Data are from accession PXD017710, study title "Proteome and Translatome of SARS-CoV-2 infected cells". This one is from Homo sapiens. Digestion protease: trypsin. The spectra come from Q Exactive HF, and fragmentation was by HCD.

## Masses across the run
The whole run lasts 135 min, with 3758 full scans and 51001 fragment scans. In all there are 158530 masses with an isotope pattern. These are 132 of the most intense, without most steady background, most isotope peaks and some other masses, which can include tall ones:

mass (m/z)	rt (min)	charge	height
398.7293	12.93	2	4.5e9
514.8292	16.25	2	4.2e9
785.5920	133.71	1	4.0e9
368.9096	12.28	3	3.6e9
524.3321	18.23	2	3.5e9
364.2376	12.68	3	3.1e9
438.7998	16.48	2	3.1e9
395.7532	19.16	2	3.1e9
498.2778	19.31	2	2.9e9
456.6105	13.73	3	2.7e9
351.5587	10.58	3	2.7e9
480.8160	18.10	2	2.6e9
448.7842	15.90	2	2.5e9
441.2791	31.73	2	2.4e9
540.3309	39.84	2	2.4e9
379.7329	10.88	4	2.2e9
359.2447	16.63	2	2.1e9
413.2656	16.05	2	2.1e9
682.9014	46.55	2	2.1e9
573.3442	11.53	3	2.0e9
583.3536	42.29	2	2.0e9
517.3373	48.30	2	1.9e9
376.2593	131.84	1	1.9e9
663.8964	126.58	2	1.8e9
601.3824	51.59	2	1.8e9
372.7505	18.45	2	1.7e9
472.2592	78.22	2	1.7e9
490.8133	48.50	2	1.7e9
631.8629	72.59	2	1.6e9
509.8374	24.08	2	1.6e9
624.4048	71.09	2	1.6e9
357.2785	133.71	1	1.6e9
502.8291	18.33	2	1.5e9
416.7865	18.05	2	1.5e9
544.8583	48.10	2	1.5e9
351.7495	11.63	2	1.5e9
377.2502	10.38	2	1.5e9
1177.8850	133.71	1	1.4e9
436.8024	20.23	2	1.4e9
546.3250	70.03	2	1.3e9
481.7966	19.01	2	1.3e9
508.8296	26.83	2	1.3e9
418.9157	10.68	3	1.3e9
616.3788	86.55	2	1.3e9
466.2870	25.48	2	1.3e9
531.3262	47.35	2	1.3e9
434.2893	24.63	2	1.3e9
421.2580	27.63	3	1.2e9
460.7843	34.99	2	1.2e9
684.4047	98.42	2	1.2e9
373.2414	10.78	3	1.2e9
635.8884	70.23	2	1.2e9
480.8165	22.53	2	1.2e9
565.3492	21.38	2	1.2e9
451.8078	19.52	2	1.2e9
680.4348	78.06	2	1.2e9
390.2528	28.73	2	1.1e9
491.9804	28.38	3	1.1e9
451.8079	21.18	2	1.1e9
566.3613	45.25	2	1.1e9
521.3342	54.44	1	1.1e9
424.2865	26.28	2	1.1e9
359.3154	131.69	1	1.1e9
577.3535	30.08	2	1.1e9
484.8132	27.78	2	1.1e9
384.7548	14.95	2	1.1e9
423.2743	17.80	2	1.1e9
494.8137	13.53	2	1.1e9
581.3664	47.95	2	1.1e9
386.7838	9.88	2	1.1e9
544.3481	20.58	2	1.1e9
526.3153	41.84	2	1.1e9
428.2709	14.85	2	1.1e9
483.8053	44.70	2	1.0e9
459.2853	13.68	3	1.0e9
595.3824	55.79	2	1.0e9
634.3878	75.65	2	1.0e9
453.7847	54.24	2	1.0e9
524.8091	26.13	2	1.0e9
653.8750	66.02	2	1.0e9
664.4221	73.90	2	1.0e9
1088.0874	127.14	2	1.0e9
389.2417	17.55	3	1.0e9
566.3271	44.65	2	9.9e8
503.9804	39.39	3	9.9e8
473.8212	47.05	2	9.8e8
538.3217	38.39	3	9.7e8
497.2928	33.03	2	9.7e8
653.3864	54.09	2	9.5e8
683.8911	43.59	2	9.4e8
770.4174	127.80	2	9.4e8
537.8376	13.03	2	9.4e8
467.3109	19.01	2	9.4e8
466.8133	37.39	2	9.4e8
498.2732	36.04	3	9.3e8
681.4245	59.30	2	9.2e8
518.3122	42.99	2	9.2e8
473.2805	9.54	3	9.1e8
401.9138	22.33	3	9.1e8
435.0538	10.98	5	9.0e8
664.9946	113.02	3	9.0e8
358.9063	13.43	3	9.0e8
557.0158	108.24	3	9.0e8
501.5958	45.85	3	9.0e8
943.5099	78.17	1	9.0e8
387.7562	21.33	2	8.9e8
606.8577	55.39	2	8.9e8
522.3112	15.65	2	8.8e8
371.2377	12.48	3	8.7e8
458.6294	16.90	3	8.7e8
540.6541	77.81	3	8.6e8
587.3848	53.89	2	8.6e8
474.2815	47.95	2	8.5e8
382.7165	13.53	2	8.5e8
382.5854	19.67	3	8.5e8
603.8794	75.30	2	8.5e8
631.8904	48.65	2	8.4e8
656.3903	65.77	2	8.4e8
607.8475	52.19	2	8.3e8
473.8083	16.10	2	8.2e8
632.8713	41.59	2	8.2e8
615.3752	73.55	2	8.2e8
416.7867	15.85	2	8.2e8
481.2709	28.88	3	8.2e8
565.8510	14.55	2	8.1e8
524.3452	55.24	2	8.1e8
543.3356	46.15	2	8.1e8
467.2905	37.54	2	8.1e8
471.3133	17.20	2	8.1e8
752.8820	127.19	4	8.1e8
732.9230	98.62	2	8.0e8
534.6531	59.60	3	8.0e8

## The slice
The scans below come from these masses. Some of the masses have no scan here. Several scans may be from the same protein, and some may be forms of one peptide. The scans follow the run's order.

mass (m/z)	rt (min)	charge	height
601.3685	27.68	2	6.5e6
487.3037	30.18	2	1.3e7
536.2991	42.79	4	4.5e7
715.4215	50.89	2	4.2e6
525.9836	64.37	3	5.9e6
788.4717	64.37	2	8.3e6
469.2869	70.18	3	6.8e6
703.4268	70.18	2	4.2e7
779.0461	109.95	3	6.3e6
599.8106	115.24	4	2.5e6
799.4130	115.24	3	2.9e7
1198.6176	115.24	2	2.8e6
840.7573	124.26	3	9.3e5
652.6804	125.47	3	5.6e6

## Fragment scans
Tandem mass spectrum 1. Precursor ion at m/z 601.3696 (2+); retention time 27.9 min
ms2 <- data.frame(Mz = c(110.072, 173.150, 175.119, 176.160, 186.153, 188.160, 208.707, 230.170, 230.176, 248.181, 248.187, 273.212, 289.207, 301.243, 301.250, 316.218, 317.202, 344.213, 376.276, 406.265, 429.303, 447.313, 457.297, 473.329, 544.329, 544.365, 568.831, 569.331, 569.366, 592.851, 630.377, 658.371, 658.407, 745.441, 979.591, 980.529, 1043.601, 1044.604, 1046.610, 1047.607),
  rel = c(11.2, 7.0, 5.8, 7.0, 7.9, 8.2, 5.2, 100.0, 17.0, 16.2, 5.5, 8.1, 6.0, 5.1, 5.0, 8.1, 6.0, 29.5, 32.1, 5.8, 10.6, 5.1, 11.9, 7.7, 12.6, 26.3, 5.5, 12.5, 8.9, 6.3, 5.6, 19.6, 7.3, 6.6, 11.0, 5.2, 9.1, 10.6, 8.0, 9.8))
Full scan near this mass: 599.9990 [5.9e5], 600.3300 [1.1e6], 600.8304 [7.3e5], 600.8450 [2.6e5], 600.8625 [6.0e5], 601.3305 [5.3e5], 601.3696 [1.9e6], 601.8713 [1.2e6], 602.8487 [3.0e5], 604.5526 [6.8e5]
Peak labels: 376.28 = y1+ +K[TMT6plex]; 447.31 = y2+ +A; 544.37 = y3+ +P; 658.41 = y4+ +N; 745.44 = y5+ +S; 344.21 = b1+ +[TMT6plex]-N; 457.30 = b2+ +L; 544.33 = b3+ +S; 658.37 = b4+ +N; 316.22 = a1+; 429.30 = a2+; 630.38 = a4+; 592.85 = p-NH3++; 230.17 = intact tag
Possible identities:
#1 [TMT6plex]-NLSNPAK[TMT6plex]	confident
From: U4/U6 small nuclear ribonucleoprotein Prp3 (PRPF3, O43395)

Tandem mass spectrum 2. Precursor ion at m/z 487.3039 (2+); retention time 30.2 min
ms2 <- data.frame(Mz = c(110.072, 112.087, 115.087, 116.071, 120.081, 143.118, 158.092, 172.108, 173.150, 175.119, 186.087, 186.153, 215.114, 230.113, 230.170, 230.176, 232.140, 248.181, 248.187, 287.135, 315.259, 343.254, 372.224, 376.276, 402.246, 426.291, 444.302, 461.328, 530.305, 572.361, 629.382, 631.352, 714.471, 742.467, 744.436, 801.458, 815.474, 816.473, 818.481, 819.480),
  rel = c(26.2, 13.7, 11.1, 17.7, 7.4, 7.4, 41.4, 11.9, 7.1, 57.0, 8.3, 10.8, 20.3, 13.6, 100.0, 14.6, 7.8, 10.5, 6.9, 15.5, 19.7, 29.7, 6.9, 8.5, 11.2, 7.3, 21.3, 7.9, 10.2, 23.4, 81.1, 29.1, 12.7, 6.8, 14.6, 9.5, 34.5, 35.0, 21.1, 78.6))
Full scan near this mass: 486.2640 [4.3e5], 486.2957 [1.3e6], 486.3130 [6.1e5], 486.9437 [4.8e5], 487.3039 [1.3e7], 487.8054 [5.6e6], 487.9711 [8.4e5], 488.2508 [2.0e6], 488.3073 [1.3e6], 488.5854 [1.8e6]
Peak labels: 175.12 = y1+ +R; 232.14 = y2+ +G; 402.25 = y4+ +GI; 530.31 = y5+ +Q; 631.35 = y6+ +T; 343.25 = b1+ +[TMT6plex]-L; 444.30 = b2+ +T; 572.36 = b3+ +Q; 629.38 = b4+ +G; 742.47 = b5+ +I; 158.09 = y1-NH3+; 215.11 = y2-NH3+; 426.29 = b2-H2O+; 315.26 = a1+; 714.47 = a5+; 186.09 = QG internal; 230.11 = TQ internal; 287.14 = TQG internal; 112.09 = R-NH3 immonium; 230.17 = intact tag
Possible identities:
#1 [TMT6plex]-LTQGIGR	confident
From: E3 ubiquitin-protein ligase HUWE1 (HUWE1, Q7Z6Z7)

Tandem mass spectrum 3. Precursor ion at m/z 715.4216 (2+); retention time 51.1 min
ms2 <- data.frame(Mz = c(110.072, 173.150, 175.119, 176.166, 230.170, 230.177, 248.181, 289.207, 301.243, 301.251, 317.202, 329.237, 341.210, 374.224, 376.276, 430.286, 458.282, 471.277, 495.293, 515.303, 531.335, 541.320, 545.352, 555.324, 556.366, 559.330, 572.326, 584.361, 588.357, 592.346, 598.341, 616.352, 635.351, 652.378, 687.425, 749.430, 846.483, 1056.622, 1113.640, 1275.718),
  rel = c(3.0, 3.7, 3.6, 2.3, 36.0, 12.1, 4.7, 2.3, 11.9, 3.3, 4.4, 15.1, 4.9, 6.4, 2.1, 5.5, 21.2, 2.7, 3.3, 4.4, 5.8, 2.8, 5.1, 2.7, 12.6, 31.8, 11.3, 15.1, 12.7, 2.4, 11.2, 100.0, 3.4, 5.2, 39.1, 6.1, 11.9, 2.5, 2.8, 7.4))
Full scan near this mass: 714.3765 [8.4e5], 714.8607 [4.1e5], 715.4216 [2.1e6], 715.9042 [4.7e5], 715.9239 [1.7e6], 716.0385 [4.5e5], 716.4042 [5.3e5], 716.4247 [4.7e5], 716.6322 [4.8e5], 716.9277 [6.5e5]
Peak labels: 175.12 = y1+ +R; 555.32 = y5+; 652.38 = y6+ +P; 749.43 = y7+ +P; 846.48 = y8+ +P; 1056.62 = y10+ +PL; 1113.64 = y11+ +G; 317.20 = b1+ +[TMT6plex]-S; 374.22 = b2+ +G; 471.28 = b3+ +P; 584.36 = b4+ +L; 635.35 = y6-NH3+; 289.21 = a1+; 556.37 = a4+; 230.17 = intact tag
Possible identities:
#1 [TMT6plex]-SGPLPPPPPVSR	confident
From: WAS/WASL-interacting protein family member 1 (WIPF1, O43516)

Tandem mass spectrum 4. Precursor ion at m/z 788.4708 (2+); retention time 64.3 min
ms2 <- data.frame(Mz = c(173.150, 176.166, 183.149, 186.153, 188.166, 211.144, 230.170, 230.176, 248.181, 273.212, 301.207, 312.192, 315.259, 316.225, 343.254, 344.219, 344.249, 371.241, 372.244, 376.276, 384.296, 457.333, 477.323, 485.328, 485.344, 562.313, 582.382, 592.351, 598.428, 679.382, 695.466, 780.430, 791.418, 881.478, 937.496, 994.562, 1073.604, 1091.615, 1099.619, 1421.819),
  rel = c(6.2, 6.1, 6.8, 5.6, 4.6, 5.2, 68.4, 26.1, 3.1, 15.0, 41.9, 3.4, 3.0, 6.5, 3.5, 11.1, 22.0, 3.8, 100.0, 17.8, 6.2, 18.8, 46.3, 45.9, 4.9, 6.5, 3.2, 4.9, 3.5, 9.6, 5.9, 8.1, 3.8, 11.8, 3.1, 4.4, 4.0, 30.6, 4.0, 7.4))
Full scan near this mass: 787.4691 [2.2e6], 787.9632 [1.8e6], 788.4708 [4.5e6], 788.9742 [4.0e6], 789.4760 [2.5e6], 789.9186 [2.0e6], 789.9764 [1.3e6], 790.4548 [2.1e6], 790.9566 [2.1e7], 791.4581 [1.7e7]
Peak labels: 376.28 = y1+ +K[TMT6plex]; 477.32 = y2+ +T; 592.35 = y3+ +D; 679.38 = y4+ +S; 780.43 = y5+ +T; 881.48 = y6+ +T; 994.56 = y7+ +L; 1091.62 = y8+ +P; 301.21 = b1+ +[TMT6plex]-A; 372.24 = b2+ +A; 485.33 = b3+ +L; 582.38 = b4+ +P; 695.47 = b5+ +L; 1099.62 = b9+; 1073.60 = y8-H2O+; 273.21 = a1+; 344.25 = a2+; 457.33 = a3+; 183.15 = LP-CO internal; 211.14 = LP internal; 312.19 = PLT internal; 230.17 = intact tag
Possible identities:
#1 [TMT6plex]-AALPLTTSDTK[TMT6plex]	confident
From: E3 ubiquitin-protein ligase HUWE1 (HUWE1, Q7Z6Z7)

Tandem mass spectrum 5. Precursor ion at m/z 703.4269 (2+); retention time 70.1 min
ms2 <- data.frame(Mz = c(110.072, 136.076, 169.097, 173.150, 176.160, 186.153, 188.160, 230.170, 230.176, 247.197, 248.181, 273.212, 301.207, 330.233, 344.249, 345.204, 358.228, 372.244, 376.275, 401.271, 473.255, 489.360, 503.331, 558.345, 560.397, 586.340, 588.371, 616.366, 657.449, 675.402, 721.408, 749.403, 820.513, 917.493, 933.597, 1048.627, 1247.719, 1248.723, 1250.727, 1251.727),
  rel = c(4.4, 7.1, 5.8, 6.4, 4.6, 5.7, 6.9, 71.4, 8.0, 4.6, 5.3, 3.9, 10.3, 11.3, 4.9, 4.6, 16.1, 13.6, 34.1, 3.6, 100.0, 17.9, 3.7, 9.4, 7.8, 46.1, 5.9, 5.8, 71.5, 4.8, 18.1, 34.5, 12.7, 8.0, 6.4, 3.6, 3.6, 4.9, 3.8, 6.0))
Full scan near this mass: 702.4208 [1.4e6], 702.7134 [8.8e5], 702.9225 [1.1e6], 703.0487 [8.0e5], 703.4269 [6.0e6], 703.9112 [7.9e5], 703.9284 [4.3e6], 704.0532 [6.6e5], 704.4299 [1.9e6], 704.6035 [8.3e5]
Peak labels: 376.28 = y1+ +K[TMT6plex]; 489.36 = y2+ +L; 560.40 = y3+ +A; 657.45 = y4+ +P; 820.51 = y5+ +Y; 933.60 = y6+ +L; 1048.63 = y7+ +D; 358.23 = b1+ +[TMT6plex]-Q; 473.26 = b2+ +D; 586.34 = b3+ +L; 749.40 = b4+ +Y; 917.49 = b6+ +PA; 330.23 = a1+; 558.35 = a3+; 721.41 = a4+; 169.10 = PA internal; 136.08 = Y immonium; 230.17 = intact tag
Possible identities:
#1 [TMT6plex]-QDLYPALK[TMT6plex]	confident
From: Sterol-4-alpha-carboxylate 3-dehydrogenase, decarboxylating (NSDHL, Q15738)

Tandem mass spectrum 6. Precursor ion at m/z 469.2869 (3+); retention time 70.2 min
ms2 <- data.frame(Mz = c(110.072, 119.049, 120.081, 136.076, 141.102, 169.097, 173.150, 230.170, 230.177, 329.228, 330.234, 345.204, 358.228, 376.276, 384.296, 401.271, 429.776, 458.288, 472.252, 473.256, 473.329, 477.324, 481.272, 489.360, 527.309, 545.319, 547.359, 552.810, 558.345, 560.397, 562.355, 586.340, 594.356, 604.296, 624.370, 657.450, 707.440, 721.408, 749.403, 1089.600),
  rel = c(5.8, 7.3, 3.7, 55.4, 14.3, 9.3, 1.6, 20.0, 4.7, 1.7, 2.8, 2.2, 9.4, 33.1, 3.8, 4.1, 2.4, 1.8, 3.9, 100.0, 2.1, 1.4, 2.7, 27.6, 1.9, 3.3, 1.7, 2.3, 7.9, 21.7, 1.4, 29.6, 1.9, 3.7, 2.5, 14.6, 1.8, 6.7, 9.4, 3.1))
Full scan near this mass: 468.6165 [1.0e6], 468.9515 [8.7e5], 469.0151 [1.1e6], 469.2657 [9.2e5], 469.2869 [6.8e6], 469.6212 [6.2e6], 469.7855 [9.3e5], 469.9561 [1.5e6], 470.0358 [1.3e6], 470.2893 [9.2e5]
The same neutral mass as scan 5, at another charge and at about the same time. Shared peaks include that scan's b1+, b2+, b3+, b4+, y1+, y2+, y3+ and y4+.
Peak labels: 376.28 = y1+ +K[TMT6plex]; 489.36 = y2+ +L; 560.40 = y3+ +A; 657.45 = y4+ +P; 329.23 = y4++; 358.23 = b1+ +[TMT6plex]-Q; 473.26 = b2+ +D; 586.34 = b3+ +L; 749.40 = b4+ +Y; 330.23 = a1+; 558.35 = a3+; 721.41 = a4+; 141.10 = PA-CO internal; 169.10 = PA internal; 136.08 = Y immonium; 230.17 = intact tag
Possible identities:
#1 [TMT6plex]-QDLYPALK[TMT6plex]	confident
From: Sterol-4-alpha-carboxylate 3-dehydrogenase, decarboxylating (NSDHL, Q15738)

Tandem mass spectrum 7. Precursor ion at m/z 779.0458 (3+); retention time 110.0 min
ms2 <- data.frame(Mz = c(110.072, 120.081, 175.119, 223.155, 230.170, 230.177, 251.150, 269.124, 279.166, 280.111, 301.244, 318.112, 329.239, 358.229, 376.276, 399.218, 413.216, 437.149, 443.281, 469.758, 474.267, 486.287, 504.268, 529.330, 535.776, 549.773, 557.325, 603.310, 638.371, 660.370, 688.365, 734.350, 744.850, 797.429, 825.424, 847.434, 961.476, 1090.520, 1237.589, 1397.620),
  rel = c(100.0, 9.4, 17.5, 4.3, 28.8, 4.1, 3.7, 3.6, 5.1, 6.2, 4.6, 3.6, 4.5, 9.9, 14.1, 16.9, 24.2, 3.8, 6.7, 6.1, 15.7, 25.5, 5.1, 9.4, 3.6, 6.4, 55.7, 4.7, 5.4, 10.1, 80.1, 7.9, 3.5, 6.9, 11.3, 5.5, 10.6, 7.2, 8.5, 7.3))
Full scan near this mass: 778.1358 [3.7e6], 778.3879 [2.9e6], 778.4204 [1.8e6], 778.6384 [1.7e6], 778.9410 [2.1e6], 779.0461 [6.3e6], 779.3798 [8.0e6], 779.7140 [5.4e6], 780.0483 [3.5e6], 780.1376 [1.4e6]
Peak labels: 175.12 = y1+ +R; 474.27 = y4+ +GIE; 603.31 = y5+ +E; 734.35 = y6+ +M; 847.43 = y7+ +L; 961.48 = y8+ +N; 1090.52 = y9+ +E; 1237.59 = y10+ +F; 1397.62 = y11+ +C[Carbamidomethyl]; 358.23 = b1+ +[TMT6plex]-Q; 486.29 = b2+ +Q; 557.33 = b3+ +A; 688.37 = b4+ +M; 825.42 = b5+ +H; 413.22 = b5++; 469.76 = b6++ +L; 549.77 = b7++ +C[Carbamidomethyl]; 744.85 = b10++ +FEN; 529.33 = a3+; 660.37 = a4+; 797.43 = a5+; 223.16 = HL-CO internal; 251.15 = HL internal; 318.11 = MEG internal; 437.15 = C[Carbamidomethyl]FE internal; 110.07 = H immonium; 120.08 = F immonium; 230.17 = intact tag
Possible identities:
#1 [TMT6plex]-QQAMHLC[Carbamidomethyl]FENLMEGIER	confident
From: Exportin-7 (XPO7, Q9UIA9)

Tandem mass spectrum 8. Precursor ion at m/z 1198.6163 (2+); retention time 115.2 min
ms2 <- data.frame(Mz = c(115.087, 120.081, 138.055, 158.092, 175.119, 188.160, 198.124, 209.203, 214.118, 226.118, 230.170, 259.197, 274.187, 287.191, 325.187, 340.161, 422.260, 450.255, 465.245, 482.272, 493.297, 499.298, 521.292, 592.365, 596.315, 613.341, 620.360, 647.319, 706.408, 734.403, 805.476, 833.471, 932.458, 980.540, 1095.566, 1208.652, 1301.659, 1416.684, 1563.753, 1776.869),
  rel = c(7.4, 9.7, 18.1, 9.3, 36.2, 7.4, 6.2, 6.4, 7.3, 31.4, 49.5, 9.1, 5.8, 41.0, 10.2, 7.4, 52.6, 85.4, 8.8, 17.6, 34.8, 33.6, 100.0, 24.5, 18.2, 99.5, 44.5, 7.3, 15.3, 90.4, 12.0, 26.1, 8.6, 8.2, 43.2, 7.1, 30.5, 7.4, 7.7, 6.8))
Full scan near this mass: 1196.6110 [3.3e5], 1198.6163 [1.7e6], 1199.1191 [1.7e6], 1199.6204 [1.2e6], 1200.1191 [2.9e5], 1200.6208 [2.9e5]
Peak labels: 175.12 = y1+ +R; 274.19 = y2+ +V; 499.30 = y4+ +PQ; 613.34 = y5+ +N; 932.46 = y8+ +GFD; 1301.66 = y11+ +IQQ; 1416.68 = y12+ +D; 1563.75 = y13+ +F; 1776.87 = y15+ +NV; 287.19 = b1+ +[TMT6plex]-G; 450.26 = b2+ +Y; 521.29 = b3+ +A; 620.36 = b4+ +V; 734.40 = b5+ +N; 833.47 = b6+ +V; 980.54 = b7+ +F; 1095.57 = b8+ +D; 1208.65 = b9+ +I; 158.09 = y1-NH3+; 482.27 = y4-NH3+; 596.32 = y5-NH3+; 259.20 = a1+; 422.26 = a2+; 493.30 = a3+; 592.37 = a4+; 706.41 = a5+; 805.48 = a6+; 198.12 = PQ-CO internal; 214.12 = VN internal; 226.12 = PQ internal; 325.19 = PQV internal; 340.16 = NPQ internal; 120.08 = F immonium; 230.17 = intact tag
Possible identities:
#1 [TMT6plex]-GYAVNVFDIQQGFDNPQVR	confident
From: Sterol-4-alpha-carboxylate 3-dehydrogenase, decarboxylating (NSDHL, Q15738)

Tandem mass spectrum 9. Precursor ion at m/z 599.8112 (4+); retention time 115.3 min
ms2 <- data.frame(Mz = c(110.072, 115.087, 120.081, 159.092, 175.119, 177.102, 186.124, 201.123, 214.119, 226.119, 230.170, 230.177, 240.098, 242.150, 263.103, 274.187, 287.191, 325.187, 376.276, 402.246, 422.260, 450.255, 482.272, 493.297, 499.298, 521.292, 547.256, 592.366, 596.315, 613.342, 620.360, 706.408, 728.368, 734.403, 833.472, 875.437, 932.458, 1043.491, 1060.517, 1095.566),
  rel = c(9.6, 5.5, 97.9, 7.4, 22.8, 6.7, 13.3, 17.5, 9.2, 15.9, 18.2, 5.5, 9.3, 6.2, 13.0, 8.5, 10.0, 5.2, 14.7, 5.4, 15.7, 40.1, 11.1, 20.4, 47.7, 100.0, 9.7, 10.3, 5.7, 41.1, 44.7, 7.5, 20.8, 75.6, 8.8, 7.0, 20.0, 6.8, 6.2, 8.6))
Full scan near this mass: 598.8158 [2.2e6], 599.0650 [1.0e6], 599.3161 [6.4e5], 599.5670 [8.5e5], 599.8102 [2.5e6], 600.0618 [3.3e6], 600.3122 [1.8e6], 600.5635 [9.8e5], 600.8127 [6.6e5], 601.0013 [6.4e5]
The same neutral mass as scan 8, at another charge and at about the same time. Recurring here: scan 8's b5+, b6+, b8+, y1+, y2+, y4+, y5+ and y8+.
Peak labels: 175.12 = y1+ +R; 274.19 = y2+ +V; 402.25 = y3+ +Q; 499.30 = y4+ +P; 613.34 = y5+ +N; 728.37 = y6+ +D; 875.44 = y7+ +F; 932.46 = y8+ +G; 1060.52 = y9+ +Q; 287.19 = b1+ +[TMT6plex]-G; 450.26 = b2+ +Y; 521.29 = b3+ +A; 620.36 = b4+ +V; 734.40 = b5+ +N; 833.47 = b6+ +V; 1095.57 = b8+ +FD; 482.27 = y4-NH3+; 596.32 = y5-NH3+; 1043.49 = y9-NH3+; 422.26 = a2+; 493.30 = a3+; 592.37 = a4+; 706.41 = a5+; 186.12 = VN-CO internal; 214.12 = VN internal; 226.12 = PQ internal; 242.15 = IQ internal; 263.10 = FD internal; 325.19 = PQV internal; 120.08 = F immonium; 230.17 = intact tag
Possible identities:
#1 [TMT6plex]-GYAVNVFDIQQGFDNPQVR	confident
From: Sterol-4-alpha-carboxylate 3-dehydrogenase, decarboxylating (NSDHL, Q15738)

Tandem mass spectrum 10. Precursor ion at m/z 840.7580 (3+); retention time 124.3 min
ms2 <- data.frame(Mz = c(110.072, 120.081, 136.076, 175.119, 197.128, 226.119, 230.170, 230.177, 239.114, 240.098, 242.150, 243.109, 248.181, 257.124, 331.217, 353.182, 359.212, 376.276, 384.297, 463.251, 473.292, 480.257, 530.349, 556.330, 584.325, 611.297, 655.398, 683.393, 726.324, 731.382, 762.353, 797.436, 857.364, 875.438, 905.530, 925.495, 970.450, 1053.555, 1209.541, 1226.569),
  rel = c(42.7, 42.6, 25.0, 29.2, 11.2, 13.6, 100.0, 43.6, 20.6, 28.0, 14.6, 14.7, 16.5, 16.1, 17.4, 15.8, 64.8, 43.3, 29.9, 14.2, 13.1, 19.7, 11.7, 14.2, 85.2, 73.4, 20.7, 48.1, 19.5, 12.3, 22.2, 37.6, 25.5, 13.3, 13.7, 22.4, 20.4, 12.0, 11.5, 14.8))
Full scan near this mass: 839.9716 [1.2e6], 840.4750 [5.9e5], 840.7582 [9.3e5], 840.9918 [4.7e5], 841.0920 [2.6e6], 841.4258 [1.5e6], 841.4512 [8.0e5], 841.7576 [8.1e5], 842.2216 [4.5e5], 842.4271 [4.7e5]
Peak labels: 175.12 = y1+ +R; 480.26 = y4+ +GFT; 611.30 = y5+ +M; 726.32 = y6+ +D; 857.36 = y7+ +M; 970.45 = y8+ +L; 1226.57 = y10+ +QQ; 359.21 = b1+ +[TMT6plex]-E; 584.33 = b3+ +PQ; 683.39 = b4+ +V; 797.44 = b5+ +N; 925.50 = b6+ +Q; 1053.56 = b7+ +Q; 1209.54 = y10-NH3+; 331.22 = a1+; 556.33 = a3+; 655.40 = a4+; 226.12 = PQ internal; 242.15 = QL internal; 243.11 = NQ internal; 257.12 = QQ internal; 120.08 = F immonium; 230.17 = intact tag
Possible identities:
#1 [TMT6plex]-EPQVNQQQLQQLMDMGFTR	confident
From: E3 ubiquitin-protein ligase HUWE1 (HUWE1, Q7Z6Z7)

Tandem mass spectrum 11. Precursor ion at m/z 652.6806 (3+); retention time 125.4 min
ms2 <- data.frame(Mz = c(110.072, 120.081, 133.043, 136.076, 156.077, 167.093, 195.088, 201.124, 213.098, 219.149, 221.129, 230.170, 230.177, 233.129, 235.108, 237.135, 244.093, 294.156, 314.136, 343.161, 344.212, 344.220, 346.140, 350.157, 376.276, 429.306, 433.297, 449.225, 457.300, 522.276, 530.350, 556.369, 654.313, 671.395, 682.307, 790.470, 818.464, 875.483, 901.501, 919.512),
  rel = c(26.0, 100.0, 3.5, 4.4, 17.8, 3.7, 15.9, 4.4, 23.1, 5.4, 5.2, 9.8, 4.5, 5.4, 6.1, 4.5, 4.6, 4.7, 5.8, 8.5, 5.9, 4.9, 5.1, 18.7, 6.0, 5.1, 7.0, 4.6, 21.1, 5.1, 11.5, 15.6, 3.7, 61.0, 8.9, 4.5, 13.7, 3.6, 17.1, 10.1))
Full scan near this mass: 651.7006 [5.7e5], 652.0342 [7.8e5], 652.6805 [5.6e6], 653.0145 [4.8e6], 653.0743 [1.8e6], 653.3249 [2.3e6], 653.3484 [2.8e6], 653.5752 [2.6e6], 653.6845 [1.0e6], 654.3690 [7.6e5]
Peak labels: 156.08 = y1+ +H; 213.10 = y2+ +G; 350.16 = y3+ +H; 449.23 = y4+ +V; 344.21 = b1+ +[TMT6plex]-N; 457.30 = b2+ +L; 556.37 = b3+ +V; 671.40 = b4+ +D; 818.46 = b5+ +F; 919.51 = b6+ +T; 195.09 = y2-H2O+; 901.50 = b6-H2O+; 429.31 = a2+; 790.47 = a5+; 237.14 = VH internal; 244.09 = EN internal; 294.16 = VHG internal; 343.16 = VEN internal; 110.07 = H immonium; 120.08 = F immonium; 230.17 = intact tag
Possible identities:
#1 [TMT6plex]-NLVDFTFVENVVHGH	confident
From: Sterol-4-alpha-carboxylate 3-dehydrogenase, decarboxylating (NSDHL, Q15738)

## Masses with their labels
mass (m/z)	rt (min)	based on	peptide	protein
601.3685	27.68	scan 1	[TMT6plex]-NLSNPAK[TMT6plex]	PRPF3
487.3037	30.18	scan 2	[TMT6plex]-LTQGIGR	HUWE1
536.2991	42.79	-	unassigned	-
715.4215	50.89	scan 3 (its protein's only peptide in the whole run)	[TMT6plex]-SGPLPPPPPVSR	WIPF1 (rests on one peptide)
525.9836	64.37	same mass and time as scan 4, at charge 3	[TMT6plex]-AALPLTTSDTK[TMT6plex]	HUWE1
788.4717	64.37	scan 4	[TMT6plex]-AALPLTTSDTK[TMT6plex]	HUWE1
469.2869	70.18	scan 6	[TMT6plex]-QDLYPALK[TMT6plex]	NSDHL
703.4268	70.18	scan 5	[TMT6plex]-QDLYPALK[TMT6plex]	NSDHL
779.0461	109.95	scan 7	[TMT6plex]-QQAMHLC[Carbamidomethyl]FENLMEGIER	XPO7
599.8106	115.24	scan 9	[TMT6plex]-GYAVNVFDIQQGFDNPQVR	NSDHL
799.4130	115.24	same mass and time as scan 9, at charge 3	[TMT6plex]-GYAVNVFDIQQGFDNPQVR	NSDHL
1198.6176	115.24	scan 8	[TMT6plex]-GYAVNVFDIQQGFDNPQVR	NSDHL
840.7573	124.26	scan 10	[TMT6plex]-EPQVNQQQLQQLMDMGFTR	HUWE1
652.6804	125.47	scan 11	[TMT6plex]-NLVDFTFVENVVHGH	NSDHL

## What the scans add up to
- Scans 2, 4 and 10: 3 peptides of E3 ubiquitin-protein ligase HUWE1 (HUWE1, Q7Z6Z7). These scans cover residues 1314-1332, 1498-1508 and 2539-2545 of its 4374 residues.
- Scans 5, 6, 8, 9 and 11: 3 peptides of Sterol-4-alpha-carboxylate 3-dehydrogenase, decarboxylating (NSDHL, Q15738). These scans cover residues 61-79, 89-96 and 233-247 of its 373 residues.